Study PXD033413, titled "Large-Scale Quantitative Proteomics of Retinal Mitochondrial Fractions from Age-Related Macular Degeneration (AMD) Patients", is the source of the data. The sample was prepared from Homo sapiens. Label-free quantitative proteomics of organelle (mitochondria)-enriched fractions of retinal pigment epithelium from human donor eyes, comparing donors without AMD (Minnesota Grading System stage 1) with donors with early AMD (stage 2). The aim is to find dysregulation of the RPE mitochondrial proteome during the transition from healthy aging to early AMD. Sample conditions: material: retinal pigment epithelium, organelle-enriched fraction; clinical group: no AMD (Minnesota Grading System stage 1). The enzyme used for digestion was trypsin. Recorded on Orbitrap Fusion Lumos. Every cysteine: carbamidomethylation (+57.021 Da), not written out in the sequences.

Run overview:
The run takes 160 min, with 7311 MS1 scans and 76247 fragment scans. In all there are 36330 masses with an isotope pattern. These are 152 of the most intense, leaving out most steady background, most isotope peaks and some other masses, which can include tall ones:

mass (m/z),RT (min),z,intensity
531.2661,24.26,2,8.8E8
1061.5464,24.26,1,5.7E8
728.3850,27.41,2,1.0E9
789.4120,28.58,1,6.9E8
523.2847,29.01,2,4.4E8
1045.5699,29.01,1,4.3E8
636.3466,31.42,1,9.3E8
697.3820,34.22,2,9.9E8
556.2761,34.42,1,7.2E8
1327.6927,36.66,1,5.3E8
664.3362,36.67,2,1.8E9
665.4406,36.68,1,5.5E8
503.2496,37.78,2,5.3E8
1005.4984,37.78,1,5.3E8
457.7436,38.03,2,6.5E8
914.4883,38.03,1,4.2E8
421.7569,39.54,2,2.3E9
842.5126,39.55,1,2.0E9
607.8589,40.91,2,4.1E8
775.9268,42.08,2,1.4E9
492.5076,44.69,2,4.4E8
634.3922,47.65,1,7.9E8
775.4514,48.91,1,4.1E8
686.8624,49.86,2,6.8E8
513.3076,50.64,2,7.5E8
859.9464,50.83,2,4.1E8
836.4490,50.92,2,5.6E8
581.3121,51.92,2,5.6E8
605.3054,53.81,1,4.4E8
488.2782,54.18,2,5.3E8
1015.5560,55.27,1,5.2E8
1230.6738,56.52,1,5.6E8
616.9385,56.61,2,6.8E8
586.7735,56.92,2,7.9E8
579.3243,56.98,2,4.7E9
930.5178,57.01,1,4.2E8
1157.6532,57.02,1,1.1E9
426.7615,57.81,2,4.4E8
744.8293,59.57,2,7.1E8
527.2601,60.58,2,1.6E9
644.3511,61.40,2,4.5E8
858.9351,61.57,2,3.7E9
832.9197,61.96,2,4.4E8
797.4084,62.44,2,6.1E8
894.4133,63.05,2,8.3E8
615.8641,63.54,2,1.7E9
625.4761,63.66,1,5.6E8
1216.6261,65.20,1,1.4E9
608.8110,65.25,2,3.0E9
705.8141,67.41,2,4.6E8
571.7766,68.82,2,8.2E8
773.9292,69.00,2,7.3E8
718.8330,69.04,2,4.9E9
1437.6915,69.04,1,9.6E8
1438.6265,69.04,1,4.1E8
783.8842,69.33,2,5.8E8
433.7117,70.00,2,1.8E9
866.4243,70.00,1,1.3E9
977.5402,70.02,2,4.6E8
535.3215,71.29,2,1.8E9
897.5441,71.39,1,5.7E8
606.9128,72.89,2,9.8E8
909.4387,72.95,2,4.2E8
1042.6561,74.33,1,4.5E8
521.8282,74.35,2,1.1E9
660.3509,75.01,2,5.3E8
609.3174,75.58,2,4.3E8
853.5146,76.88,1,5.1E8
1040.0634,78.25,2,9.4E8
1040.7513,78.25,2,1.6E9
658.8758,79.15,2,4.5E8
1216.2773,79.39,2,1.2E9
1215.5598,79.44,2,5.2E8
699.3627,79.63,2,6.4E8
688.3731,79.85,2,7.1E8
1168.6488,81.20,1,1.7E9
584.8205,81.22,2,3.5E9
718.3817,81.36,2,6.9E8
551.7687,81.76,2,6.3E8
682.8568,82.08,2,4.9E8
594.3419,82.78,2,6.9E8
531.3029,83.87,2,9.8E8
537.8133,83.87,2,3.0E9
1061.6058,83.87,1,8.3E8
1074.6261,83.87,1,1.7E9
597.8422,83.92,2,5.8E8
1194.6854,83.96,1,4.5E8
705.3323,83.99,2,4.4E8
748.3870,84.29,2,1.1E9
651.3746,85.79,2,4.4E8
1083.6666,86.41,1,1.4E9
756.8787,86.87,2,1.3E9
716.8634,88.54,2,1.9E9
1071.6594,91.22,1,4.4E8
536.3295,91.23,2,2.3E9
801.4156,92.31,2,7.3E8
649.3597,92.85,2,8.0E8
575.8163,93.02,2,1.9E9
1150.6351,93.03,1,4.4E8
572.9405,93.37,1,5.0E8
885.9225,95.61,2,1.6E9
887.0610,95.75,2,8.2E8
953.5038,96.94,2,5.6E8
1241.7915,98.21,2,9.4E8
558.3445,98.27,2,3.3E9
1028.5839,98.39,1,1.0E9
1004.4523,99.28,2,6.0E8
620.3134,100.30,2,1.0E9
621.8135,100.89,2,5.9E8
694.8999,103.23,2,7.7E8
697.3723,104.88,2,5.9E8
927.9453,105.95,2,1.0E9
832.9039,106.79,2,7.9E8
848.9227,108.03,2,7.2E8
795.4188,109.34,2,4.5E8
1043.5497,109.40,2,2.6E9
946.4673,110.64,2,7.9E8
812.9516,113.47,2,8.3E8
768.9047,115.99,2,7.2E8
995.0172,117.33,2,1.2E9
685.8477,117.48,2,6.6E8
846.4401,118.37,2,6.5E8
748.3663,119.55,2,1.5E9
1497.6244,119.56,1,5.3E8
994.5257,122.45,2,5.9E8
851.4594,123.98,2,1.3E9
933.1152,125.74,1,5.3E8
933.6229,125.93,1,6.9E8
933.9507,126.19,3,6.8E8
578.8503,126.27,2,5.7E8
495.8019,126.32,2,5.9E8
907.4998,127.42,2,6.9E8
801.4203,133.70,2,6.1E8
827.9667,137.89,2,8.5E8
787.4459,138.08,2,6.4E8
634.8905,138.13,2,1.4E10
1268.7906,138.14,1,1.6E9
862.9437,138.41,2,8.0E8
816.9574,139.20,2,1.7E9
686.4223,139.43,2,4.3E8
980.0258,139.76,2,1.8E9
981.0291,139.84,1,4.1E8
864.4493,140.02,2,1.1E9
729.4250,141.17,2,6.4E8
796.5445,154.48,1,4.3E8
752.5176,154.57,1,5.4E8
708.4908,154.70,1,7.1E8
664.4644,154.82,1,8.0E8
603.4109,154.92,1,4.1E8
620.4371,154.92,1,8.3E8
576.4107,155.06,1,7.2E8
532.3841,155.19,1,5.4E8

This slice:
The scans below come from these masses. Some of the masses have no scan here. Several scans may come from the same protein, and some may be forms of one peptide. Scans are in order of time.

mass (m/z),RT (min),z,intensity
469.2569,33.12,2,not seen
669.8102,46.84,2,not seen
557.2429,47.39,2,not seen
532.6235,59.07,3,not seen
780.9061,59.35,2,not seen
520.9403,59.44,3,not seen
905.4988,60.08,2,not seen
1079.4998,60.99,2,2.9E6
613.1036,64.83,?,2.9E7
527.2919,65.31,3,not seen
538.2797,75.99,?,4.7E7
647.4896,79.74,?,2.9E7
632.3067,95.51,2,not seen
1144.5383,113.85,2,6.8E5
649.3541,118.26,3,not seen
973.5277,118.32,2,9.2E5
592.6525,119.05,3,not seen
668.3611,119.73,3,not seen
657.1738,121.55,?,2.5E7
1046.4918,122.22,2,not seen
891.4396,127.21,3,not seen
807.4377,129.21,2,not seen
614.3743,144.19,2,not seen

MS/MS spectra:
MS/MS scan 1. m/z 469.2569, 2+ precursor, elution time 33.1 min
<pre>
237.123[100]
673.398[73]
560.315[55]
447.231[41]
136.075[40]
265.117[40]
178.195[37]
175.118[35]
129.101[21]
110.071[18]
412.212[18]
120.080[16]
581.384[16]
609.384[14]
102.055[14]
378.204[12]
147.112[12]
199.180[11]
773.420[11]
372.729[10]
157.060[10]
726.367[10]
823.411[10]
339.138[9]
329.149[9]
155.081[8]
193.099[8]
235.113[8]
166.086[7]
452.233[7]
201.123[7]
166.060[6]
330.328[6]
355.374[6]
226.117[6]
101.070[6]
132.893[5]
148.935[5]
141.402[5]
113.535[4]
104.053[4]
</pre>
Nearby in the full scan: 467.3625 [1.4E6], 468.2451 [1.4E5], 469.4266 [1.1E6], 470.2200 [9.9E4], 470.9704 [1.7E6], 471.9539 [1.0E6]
Assignment: TYLISGQR 98%
What each peak is: {"y1+": 175.118, "y4+": 447.231, "y5+": 560.315, "y6+": 673.398, "b2+": 265.117, "b3+": 378.204, "a2+": 237.123, "internal IS": 201.123, "imm. Q": 101.070, "imm. Y": 136.075}

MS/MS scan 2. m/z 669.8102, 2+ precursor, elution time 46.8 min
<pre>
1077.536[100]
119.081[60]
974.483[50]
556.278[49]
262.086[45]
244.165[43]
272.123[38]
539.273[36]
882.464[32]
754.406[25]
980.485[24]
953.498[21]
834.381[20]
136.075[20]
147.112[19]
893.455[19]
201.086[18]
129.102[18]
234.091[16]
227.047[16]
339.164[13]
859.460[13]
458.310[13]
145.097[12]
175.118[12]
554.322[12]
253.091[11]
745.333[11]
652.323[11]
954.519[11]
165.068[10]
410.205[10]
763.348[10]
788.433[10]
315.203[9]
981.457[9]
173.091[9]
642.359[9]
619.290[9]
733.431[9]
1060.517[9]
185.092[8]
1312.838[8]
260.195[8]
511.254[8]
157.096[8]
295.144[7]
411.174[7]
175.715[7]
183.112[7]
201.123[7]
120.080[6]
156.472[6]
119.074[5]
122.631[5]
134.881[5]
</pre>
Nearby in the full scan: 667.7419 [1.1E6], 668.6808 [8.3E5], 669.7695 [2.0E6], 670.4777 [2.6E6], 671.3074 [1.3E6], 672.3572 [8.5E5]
Assignment: TCPSCGITFAPK 99%
What each peak is: {"y1+": 147.112, "y2+": 244.165, "y3+": 315.203, "y7+": 733.431, "y8+": 893.455, "y9+": 980.485, "y10+": 1077.536, "y10++": 539.273, "y11++": 619.290, "b2+": 262.086, "y1-H2O+": 129.102, "y10-NH3+": 1060.517, "a2+": 234.091, "imm. F": 120.080}

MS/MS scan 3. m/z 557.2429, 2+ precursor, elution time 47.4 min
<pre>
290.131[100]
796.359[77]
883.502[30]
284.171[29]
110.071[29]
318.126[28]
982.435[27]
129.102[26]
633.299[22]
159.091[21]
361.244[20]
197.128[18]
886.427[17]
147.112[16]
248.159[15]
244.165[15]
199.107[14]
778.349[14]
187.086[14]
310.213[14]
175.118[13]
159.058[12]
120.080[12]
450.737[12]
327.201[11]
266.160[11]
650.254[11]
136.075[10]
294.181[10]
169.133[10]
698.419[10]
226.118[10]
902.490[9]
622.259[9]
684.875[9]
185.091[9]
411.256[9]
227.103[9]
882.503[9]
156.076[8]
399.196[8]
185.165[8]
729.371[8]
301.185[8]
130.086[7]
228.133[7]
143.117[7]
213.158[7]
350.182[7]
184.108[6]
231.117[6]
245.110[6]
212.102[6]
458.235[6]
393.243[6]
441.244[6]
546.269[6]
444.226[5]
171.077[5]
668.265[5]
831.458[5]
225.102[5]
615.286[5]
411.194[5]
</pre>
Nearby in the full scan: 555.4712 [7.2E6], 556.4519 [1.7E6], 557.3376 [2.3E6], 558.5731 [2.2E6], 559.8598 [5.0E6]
Assignment: MWYSFDHK 99%
What each peak is: {"y1+": 147.112, "y2+": 284.171, "y3+": 399.196, "y4+": 546.269, "y5+": 633.299, "y6+": 796.359, "y7+": 982.435, "b2+": 318.126, "y1-H2O+": 129.102, "y1-NH3+": 130.086, "y2-H2O+": 266.160, "y5-H2O+": 615.286, "y6-H2O+": 778.349, "a2+": 290.131, "imm. H": 110.071, "imm. F": 120.080, "imm. Y": 136.075, "imm. W": 159.091}

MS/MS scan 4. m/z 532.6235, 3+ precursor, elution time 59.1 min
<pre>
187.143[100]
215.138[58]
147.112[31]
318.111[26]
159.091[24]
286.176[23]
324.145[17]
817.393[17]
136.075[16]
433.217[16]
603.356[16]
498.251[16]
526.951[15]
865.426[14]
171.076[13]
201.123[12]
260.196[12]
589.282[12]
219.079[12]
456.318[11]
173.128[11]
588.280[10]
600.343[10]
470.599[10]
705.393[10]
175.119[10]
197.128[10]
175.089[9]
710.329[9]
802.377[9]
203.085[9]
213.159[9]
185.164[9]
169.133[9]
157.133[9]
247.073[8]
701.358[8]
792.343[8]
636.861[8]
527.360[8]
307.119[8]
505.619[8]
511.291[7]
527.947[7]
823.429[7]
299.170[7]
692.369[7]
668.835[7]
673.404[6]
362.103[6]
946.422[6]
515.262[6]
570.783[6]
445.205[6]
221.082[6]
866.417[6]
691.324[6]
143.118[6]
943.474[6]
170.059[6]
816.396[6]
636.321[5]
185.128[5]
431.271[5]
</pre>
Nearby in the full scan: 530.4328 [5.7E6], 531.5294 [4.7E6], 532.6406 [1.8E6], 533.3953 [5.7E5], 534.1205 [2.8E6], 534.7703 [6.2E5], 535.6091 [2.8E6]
Assignment: WHELM[Oxidation]LDKAPVLK 99%
What each peak is: {"y1+": 147.112, "y2+": 260.196, "y4+": 456.318, "y5+": 527.360, "y11++": 636.861, "y12++": 705.393, "y12+++": 470.599, "b2+": 324.145, "b9++": 570.783, "b11++": 668.835, "prec-CH4SO+++": 511.291, "prec-NH3+++": 526.951, "imm. W": 159.091}

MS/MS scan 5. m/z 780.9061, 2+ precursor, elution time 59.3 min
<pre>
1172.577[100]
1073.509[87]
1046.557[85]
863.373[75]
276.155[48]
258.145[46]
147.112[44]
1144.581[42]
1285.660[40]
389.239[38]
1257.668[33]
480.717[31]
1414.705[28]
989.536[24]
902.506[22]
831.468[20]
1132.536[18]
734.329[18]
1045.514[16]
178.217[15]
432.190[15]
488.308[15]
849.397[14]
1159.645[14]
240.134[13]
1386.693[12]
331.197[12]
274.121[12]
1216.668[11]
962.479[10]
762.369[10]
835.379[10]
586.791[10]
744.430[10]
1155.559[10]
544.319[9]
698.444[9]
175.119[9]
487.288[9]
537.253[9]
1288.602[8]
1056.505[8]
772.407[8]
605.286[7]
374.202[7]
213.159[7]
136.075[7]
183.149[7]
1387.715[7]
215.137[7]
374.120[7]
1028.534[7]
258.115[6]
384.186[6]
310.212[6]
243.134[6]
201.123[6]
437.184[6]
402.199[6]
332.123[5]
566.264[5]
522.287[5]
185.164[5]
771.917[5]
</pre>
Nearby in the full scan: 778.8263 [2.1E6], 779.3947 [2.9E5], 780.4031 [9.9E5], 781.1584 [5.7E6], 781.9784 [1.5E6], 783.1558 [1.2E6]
Assignment: RYGPMEEPLVIEK 99%
What each peak is: {"y1+": 147.112, "y2+": 276.155, "y3+": 389.239, "y4+": 488.308, "y6+": 698.444, "b5+": 605.286, "b6+": 734.329, "b7+": 863.373, "b7++": 432.190, "b8++": 480.717, "b9+": 1073.509, "b9++": 537.253, "b10+": 1172.577, "b10++": 586.791, "b11+": 1285.660, "b12+": 1414.705, "y2-H2O+": 258.145, "y12-H2O+": 1386.693, "b10-NH3+": 1155.559, "a7+": 835.379, "a9+": 1045.514, "a10+": 1144.581, "a11+": 1257.668, "internal LV-CO": 185.164, "internal LV": 213.159, "internal IE-CO": 215.137, "internal IE": 243.134, "internal PLV": 310.212, "imm. Y": 136.075}
Likely co-fragmented peptide: LGSSGLGSASSIQAAVR (2+, m/z 780.92): y1+ 175.119, b5+ 402.199, y5+ 544.319, y8+ 831.468, y9+ 902.506, y10+ 989.536, y11+ 1046.557, y12+ 1159.645, y13+ 1216.668

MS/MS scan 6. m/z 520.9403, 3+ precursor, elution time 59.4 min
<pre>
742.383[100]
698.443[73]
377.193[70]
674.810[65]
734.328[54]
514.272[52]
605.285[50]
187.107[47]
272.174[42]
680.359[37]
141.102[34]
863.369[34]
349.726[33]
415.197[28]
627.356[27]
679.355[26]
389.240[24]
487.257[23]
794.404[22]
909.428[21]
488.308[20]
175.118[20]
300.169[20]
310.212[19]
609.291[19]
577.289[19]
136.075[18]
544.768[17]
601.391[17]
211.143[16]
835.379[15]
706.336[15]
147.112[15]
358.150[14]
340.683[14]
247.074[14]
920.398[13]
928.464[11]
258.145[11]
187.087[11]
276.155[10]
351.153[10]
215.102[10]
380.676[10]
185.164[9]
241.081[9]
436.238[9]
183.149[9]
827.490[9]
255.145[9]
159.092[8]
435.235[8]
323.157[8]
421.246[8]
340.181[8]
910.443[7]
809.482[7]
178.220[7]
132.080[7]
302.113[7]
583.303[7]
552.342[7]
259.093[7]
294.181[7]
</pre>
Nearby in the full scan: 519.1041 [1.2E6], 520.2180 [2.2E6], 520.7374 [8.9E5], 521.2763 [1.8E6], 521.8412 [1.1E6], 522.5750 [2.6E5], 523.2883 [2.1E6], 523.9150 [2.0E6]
The same neutral mass as scan 5, at another charge and at about the same time. The peaks in common include scan 5's b5+, b6+, b7+, y1+, y2+, y3+, y4+ and y6+.
Assignment: RYGPMEEPLVIEK 99%
What each peak is: {"y1+": 147.112, "y2+": 276.155, "y3+": 389.240, "y4+": 488.308, "y5+": 601.391, "y6+": 698.443, "y6++": 349.726, "y7+": 827.490, "b3+": 377.193, "b5+": 605.285, "b6+": 734.328, "b7+": 863.369, "y2-H2O+": 258.145, "y7-H2O+": 809.482, "a5+": 577.289, "a6+": 706.336, "a7+": 835.379, "internal PLV": 310.212, "internal PLVIE": 552.342, "imm. Y": 136.075}

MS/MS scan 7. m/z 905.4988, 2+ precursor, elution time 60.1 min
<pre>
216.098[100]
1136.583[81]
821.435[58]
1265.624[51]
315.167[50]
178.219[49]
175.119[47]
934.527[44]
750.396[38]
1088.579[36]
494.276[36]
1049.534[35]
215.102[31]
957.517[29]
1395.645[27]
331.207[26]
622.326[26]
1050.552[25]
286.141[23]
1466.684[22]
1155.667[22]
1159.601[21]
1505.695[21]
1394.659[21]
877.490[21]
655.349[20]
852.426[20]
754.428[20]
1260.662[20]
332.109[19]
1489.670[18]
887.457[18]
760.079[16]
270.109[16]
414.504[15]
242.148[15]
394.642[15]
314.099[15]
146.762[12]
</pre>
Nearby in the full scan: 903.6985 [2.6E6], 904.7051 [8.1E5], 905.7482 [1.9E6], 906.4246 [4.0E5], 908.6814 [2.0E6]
Assignment: LQLYHVVPSAEELRR 90%
What each peak is: {"y1+": 175.119, "y8+": 957.517, "y10+": 1155.667, "b2+": 242.148, "b5+": 655.349, "b6+": 754.428}

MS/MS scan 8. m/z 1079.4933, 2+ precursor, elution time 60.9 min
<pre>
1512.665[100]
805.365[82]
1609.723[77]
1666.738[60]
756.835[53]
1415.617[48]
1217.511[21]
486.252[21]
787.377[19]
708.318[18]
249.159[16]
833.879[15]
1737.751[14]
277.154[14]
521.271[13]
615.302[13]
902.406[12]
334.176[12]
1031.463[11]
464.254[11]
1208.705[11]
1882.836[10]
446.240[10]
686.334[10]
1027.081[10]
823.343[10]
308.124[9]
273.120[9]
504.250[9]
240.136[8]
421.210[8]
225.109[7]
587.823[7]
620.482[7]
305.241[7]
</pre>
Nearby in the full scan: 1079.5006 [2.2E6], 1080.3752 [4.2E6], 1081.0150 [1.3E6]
Assignment: M[Oxidation]KSSVHSEEDDFVPELHR 90%
What each peak is: {"y13+": 1609.723, "y13++": 805.365, "y16+": 1882.836, "b6+": 686.334, "b8+": 902.406, "b9+": 1031.463}

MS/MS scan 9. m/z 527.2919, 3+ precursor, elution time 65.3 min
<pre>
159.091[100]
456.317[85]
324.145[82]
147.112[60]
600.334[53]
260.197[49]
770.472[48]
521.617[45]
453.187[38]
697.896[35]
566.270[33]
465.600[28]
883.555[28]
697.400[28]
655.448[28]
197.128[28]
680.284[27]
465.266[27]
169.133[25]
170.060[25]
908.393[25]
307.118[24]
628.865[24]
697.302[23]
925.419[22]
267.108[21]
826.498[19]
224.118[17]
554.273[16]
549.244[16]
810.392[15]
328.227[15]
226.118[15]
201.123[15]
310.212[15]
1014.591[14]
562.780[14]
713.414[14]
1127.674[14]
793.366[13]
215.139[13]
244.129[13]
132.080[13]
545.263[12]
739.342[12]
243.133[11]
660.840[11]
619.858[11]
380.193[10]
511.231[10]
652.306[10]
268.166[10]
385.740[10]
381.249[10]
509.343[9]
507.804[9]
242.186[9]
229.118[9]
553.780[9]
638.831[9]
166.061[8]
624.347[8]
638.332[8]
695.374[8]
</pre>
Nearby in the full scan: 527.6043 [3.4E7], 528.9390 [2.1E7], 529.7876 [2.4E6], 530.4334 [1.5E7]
Against scan 4, the neutral mass is about 15.99 Da lighter. Shared peaks include that scan's b2+, y1+, y2+ and y4+. Shifted by that mass, divided by the ion's charge: that scan's b9++ to 562.780, b11++ to 660.840, y11++ to 628.865, y12++ to 697.400, y12+++ to 465.266.
Assignment: WHELMLDKAPVLK 99%
What each peak is: {"y1+": 147.112, "y2+": 260.197, "y4+": 456.317, "y6+": 655.448, "y6++": 328.227, "y7+": 770.472, "y7++": 385.740, "y8+": 883.555, "y9+": 1014.591, "y9++": 507.804, "y10+": 1127.674, "y11++": 628.865, "y12++": 697.400, "y12+++": 465.266, "b2+": 324.145, "b3+": 453.187, "b4+": 566.270, "b5+": 697.302, "b6+": 810.392, "b7+": 925.419, "b9++": 562.780, "b11++": 660.840, "y2-H2O+": 242.186, "y11-H2O++": 619.858, "b9-H2O++": 553.780, "b9-NH3++": 554.273, "prec-NH3+++": 521.617, "internal PV-CO": 169.133, "internal PV": 197.128, "internal LD-CO": 201.123, "internal EL-CO": 215.139, "internal LD": 229.118, "internal EL": 243.133, "internal DK": 244.129, "internal HE": 267.108, "internal APV": 268.166, "internal PVL": 310.212, "internal HEL": 380.193, "internal APVL": 381.249, "internal HELM": 511.231, "imm. W": 159.091, "y12+++ M+1": 465.600, "y12++ M+1": 697.896}

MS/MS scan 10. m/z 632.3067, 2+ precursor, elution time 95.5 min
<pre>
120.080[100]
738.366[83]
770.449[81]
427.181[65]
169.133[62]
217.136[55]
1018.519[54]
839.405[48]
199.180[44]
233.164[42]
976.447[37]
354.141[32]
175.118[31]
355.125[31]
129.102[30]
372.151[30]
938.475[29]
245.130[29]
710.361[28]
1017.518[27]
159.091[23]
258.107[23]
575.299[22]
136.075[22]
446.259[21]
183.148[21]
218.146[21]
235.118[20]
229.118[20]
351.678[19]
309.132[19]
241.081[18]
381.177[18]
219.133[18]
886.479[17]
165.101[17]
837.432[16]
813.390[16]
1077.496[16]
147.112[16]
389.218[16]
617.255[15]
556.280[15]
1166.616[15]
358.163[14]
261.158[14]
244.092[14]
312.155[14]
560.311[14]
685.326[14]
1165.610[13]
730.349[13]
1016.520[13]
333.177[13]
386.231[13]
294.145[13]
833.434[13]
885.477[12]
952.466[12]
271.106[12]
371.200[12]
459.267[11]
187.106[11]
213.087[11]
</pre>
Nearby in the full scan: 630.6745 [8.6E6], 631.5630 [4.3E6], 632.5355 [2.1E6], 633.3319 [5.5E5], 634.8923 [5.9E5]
Assignment: [Glu->pyro-Glu]-ESLDVYELDAK 75% / anything else 25%
What each peak is: {"y1+": 147.112, "y2+": 218.146, "y3+": 333.177, "y4+": 446.259, "y5+": 575.299, "y6+": 738.366, "y7+": 837.432, "y8+": 952.466, "b3+": 312.155, "b4+": 427.181, "y1-H2O+": 129.102, "b3-H2O+": 294.145, "imm. Y": 136.075}

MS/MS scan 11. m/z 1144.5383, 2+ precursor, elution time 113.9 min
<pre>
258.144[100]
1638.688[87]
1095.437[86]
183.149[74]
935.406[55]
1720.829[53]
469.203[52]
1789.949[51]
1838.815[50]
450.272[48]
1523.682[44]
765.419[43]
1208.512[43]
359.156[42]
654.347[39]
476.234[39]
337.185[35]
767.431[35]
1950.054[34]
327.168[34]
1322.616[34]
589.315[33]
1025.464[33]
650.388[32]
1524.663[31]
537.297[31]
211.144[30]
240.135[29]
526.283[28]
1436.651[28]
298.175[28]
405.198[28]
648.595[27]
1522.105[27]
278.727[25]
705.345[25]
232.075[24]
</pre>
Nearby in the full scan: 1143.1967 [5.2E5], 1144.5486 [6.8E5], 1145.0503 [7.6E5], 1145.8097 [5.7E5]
Assignment: [Gln->pyro-Glu]-QKPISIDSDLLCACDLAEEK 99%
What each peak is: {"y3+": 405.198, "y4+": 476.234, "y5+": 589.315, "y8+": 935.406, "y9+": 1095.437, "y10+": 1208.512, "y12+": 1436.651, "y13+": 1523.682, "y14+": 1638.688, "y16+": 1838.815, "b2+": 240.135, "b3+": 337.185, "b4+": 450.272, "b5+": 537.297, "b6+": 650.388, "b7+": 765.419, "y2-H2O+": 258.144, "internal PI-CO": 183.149, "internal PI": 211.144, "internal CA": 232.075, "internal PIS": 298.175, "internal PISID": 526.283}

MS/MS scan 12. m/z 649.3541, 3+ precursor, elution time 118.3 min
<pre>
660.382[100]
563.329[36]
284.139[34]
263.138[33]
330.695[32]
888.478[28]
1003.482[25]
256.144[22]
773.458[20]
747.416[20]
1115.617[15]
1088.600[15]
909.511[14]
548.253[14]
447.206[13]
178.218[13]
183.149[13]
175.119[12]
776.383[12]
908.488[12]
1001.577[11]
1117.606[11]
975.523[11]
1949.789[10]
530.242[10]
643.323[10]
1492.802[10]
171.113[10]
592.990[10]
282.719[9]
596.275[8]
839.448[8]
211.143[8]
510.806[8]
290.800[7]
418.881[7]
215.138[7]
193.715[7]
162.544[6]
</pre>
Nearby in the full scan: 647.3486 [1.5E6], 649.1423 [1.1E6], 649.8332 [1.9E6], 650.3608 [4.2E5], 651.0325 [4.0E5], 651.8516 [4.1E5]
Assignment: AVPWYTINLDLPPYKR 99%
What each peak is: {"y1+": 175.119, "y4+": 563.329, "y5+": 660.382, "y5++": 330.695, "y6+": 773.458, "y8+": 1001.577, "y9+": 1115.617, "y12+": 1492.802, "b2+": 171.113, "internal LP-CO": 183.149, "internal LP": 211.143, "internal TI": 215.138, "internal PW-CO": 256.144, "internal PW": 284.139, "internal PWYT": 548.253}

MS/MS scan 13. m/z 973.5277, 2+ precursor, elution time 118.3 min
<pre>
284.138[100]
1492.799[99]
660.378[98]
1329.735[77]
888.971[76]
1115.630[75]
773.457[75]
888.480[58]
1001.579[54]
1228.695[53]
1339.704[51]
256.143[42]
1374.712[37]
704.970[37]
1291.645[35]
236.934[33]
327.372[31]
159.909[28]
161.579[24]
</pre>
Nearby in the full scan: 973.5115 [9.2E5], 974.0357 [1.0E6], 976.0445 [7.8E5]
The same neutral mass as scan 12, in a different charge state and at about the same time. Shared peaks include that scan's y5+, y6+, y8+, y9+ and y12+.
Assignment: AVPWYTINLDLPPYKR 99%
What each peak is: {"y5+": 660.378, "y6+": 773.457, "y7+": 888.480, "y8+": 1001.579, "y9+": 1115.630, "y10+": 1228.695, "y11+": 1329.735, "y12+": 1492.799, "internal PW-CO": 256.143, "internal PW": 284.138}

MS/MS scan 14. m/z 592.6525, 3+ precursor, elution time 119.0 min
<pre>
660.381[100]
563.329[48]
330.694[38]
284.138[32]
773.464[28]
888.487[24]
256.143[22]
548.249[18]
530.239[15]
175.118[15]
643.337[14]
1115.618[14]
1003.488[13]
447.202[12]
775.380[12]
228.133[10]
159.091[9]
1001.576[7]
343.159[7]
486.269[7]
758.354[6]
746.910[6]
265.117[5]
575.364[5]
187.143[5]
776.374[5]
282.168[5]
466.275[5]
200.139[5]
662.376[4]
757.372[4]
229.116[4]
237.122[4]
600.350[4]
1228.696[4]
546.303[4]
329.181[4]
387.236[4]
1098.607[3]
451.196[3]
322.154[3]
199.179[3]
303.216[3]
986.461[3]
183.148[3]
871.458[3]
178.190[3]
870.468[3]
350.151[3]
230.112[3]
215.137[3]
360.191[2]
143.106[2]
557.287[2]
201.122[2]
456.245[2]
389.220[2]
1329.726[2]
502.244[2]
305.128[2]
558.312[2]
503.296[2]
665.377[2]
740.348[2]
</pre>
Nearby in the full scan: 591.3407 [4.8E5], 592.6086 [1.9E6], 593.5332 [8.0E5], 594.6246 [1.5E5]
Against scan 12, this peptide measures about 170.10 Da lighter. The peaks in common include that scan's y1+, y4+, y5+, y5++, y6+, y8+ and y9+.
Assignment: PWYTINLDLPPYKR 99%
What each peak is: {"y1+": 175.118, "y2+": 303.216, "y3+": 466.275, "y4+": 563.329, "y4++": 282.168, "y5+": 660.381, "y5++": 330.694, "y6+": 773.464, "y6++": 387.236, "y7+": 888.487, "y8+": 1001.576, "y9+": 1115.618, "y9++": 558.312, "y10+": 1228.696, "y11++": 665.377, "y12++": 746.910, "b2+": 284.138, "b3+": 447.202, "b4+": 548.249, "b6+": 775.380, "b8+": 1003.488, "y4-NH3+": 546.303, "y7-NH3+": 871.458, "b4-H2O+": 530.239, "b6-H2O+": 757.372, "b6-NH3+": 758.354, "b8-NH3+": 986.461, "a2+": 256.143, "internal TI-CO": 187.143, "internal IN-CO": 200.139, "internal LD-CO": 201.122, "internal TI": 215.137, "internal IN": 228.133, "internal LD": 229.116, "internal YT-CO": 237.122, "internal YT": 265.117, "internal WY-CO": 322.154, "internal TIN": 329.181, "internal NLD": 343.159, "internal WY": 350.151, "internal PYK": 389.220, "internal WYT": 451.196, "internal INLD": 456.245, "internal PPYK": 486.269, "imm. W": 159.091}

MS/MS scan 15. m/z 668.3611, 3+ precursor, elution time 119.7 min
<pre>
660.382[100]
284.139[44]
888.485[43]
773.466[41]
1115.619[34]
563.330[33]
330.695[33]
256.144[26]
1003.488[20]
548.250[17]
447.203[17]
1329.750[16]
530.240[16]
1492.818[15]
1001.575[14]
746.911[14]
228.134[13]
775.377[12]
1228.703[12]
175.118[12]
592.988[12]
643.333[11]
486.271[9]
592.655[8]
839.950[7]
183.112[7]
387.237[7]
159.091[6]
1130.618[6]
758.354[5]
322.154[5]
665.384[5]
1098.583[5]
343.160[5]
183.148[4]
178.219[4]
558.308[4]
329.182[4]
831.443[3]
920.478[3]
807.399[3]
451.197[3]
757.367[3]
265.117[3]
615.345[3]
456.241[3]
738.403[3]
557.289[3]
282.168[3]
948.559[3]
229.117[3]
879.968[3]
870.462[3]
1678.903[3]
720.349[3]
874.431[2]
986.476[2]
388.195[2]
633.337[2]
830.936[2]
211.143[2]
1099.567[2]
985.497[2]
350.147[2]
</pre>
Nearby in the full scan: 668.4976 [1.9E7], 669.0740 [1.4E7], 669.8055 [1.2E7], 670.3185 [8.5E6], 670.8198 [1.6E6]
Relative to scan 13, this peptide measures about 57.02 Da heavier. The peaks in common include that scan's y5+, y6+, y7+, y8+, y9+, y10+, y11+ and y12+.
Assignment: GAVPWYTINLDLPPYKR 99%
What each peak is: {"y1+": 175.118, "y4+": 563.330, "y4++": 282.168, "y5+": 660.382, "y5++": 330.695, "y6+": 773.466, "y6++": 387.237, "y7+": 888.485, "y8+": 1001.575, "y9+": 1115.619, "y9++": 558.308, "y10+": 1228.703, "y11+": 1329.750, "y11++": 665.384, "y12+": 1492.818, "y12++": 746.911, "y13+": 1678.903, "y13++": 839.950, "y14+++": 592.655, "b3+": 228.134, "b7+": 775.377, "y12-NH3++": 738.403, "y13-NH3++": 831.443, "y14-NH3++": 879.968, "b7-H2O+": 757.367, "internal LP-CO": 183.148, "internal LP": 211.143, "internal LD": 229.117, "internal PW-CO": 256.144, "internal YT": 265.117, "internal PW": 284.139, "internal WY-CO": 322.154, "internal TIN": 329.182, "internal NLD": 343.160, "internal WY": 350.147, "internal PWY": 447.203, "internal WYT": 451.197, "internal INLD": 456.241, "internal PPYK": 486.271, "internal PWYT": 548.250, "imm. W": 159.091, "y14+++ M+1": 592.988}

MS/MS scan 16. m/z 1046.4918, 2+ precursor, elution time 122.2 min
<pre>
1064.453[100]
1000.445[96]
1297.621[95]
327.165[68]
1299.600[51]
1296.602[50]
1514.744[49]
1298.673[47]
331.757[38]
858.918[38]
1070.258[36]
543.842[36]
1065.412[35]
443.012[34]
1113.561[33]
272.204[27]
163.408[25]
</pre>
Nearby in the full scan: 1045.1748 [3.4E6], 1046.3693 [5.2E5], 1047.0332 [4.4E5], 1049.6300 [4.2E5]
Assignment: GEITLSQWIPLM[Oxidation]EENCR 60% / anything else 40%
What each peak is: {"y8+": 1064.453, "b13+": 1514.744, "y8-CH4SO+": 1000.445}

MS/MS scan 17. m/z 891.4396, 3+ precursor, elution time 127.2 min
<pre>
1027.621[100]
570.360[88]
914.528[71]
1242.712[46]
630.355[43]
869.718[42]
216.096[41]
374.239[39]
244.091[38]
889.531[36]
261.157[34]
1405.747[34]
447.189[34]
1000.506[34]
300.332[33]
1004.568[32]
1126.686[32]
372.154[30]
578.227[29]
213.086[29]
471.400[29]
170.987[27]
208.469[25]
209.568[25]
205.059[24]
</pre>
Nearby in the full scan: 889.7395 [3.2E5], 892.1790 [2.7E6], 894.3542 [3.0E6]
Assignment: TSQENISFETMYDVLS[Formyl]TKPVLNK 30% / TSQENISFETMYDVLST[Formyl]KPVLNK 10% / anything else 60%
What each peak is for the leading candidate: {"y2+": 261.157, "y3+": 374.239, "y5+": 570.360, "y8+": 914.528, "y9+": 1027.621, "y10+": 1126.686, "y17++": 1000.506, "internal QEN": 372.154}

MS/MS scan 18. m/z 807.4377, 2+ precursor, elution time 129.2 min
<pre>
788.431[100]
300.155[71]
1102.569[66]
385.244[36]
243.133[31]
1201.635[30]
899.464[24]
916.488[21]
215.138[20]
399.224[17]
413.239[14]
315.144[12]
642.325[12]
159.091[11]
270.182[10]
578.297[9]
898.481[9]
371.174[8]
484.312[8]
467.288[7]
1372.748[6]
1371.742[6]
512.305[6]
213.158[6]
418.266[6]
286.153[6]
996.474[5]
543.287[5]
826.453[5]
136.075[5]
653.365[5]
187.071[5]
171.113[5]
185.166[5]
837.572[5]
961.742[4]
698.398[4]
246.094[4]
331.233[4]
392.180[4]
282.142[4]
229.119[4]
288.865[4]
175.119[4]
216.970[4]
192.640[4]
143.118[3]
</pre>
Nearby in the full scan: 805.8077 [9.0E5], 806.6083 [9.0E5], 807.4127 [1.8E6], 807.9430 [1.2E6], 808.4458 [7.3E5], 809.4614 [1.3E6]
Assignment: LEGLVWQPLCSLAK 99%
What each peak is: {"y3+": 331.233, "y4+": 418.266, "y5+": 578.297, "y7+": 788.431, "y8+": 916.488, "y9+": 1102.569, "y10+": 1201.635, "y12+": 1371.742, "b2+": 243.133, "b3+": 300.155, "b4+": 413.239, "b5+": 512.305, "y8-H2O+": 898.481, "y8-NH3+": 899.464, "b3-H2O+": 282.142, "a2+": 215.138, "a4+": 385.244, "a5+": 484.312, "internal GL-CO": 143.118, "internal GL": 171.113, "internal LV-CO": 185.166, "internal EG": 187.071, "internal LV": 213.158, "internal GLV": 270.182, "internal VW": 286.153, "internal WQ": 315.144, "internal PLC": 371.174, "internal EGLV": 399.224, "internal PLCSLA": 642.325, "imm. W": 159.091, "y12+ M+1": 1372.748}

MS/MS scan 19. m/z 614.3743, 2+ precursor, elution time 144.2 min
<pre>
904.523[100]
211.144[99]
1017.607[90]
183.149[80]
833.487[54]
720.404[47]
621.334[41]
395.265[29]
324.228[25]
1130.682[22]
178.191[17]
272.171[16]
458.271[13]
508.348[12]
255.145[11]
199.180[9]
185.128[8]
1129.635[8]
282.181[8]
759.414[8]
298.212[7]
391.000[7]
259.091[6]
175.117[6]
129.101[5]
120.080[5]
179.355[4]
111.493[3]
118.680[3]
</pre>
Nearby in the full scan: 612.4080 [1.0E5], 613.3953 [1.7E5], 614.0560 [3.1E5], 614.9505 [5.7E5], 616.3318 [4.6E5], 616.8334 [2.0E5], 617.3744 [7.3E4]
Assignment: PLIALVYSVPR 99%
What each peak is: {"y1+": 175.117, "y2+": 272.171, "y4+": 458.271, "y5+": 621.334, "y6+": 720.404, "y7+": 833.487, "y8+": 904.523, "y9+": 1017.607, "y10+": 1130.682, "b2+": 211.144, "b3+": 324.228, "b4+": 395.265, "b5+": 508.348, "y2-NH3+": 255.145, "a2+": 183.149, "internal IA": 185.128, "internal LIA": 298.212}

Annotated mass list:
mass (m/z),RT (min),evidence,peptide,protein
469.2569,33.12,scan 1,TYLISGQR,ADCY9
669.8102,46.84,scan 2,TCPSCGITFAPK,ADCY9
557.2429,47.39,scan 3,MWYSFDHK,SLC9A9
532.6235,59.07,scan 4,WHELM[Oxidation]LDKAPVLK,ASAH1
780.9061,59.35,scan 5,RYGPMEEPLVIEK,GPX4
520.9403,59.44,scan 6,RYGPMEEPLVIEK,GPX4
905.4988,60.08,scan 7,LQLYHVVPSAEELRR,ARHGEF37
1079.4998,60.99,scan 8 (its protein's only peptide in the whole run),M[Oxidation]KSSVHSEEDDFVPELHR,ARHGAP32 (rests on one peptide)
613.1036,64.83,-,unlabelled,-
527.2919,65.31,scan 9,WHELMLDKAPVLK,ASAH1
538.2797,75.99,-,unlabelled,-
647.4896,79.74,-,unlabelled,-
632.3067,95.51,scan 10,[Glu->pyro-Glu]-ESLDVYELDAK (uncertain),"ASAH1, if the peptide is right"
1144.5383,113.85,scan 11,[Gln->pyro-Glu]-QKPISIDSDLLCACDLAEEK,MAPKAP1
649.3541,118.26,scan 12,AVPWYTINLDLPPYKR,ASAH1
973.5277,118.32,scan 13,AVPWYTINLDLPPYKR,ASAH1
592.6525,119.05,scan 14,PWYTINLDLPPYKR,ASAH1
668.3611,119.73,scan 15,GAVPWYTINLDLPPYKR,ASAH1
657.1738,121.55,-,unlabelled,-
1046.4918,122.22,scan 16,GEITLSQWIPLM[Oxidation]EENCR (uncertain),"EPHX2, if the peptide is right"
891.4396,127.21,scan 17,TSQENISFETMYDVLS[Formyl]TKPVLNK (only a guess),"ASAH1, if the peptide is right"
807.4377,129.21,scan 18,LEGLVWQPLCSLAK,ARHGEF37
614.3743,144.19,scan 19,PLIALVYSVPR,TMX2

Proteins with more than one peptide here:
- Scans 1 and 2: 2 peptides of Adenylate cyclase type 9 (ADCY9, O60503). These scans cover residues 568-575 and 629-640 of its 1353 residues.
- Scans 4, 9, 12, 13, 14 and 15: 4 peptides of Acid ceramidase (ASAH1, Q13510). These scans cover residues 45-74 of its 395 residues. Scans 10 and 17 may belong here too.
- Scans 7 and 18: 2 peptides of Rho guanine nucleotide exchange factor 37 (ARHGEF37, A1IGU5). These scans cover residues 339-352 and 564-578 of its 675 residues.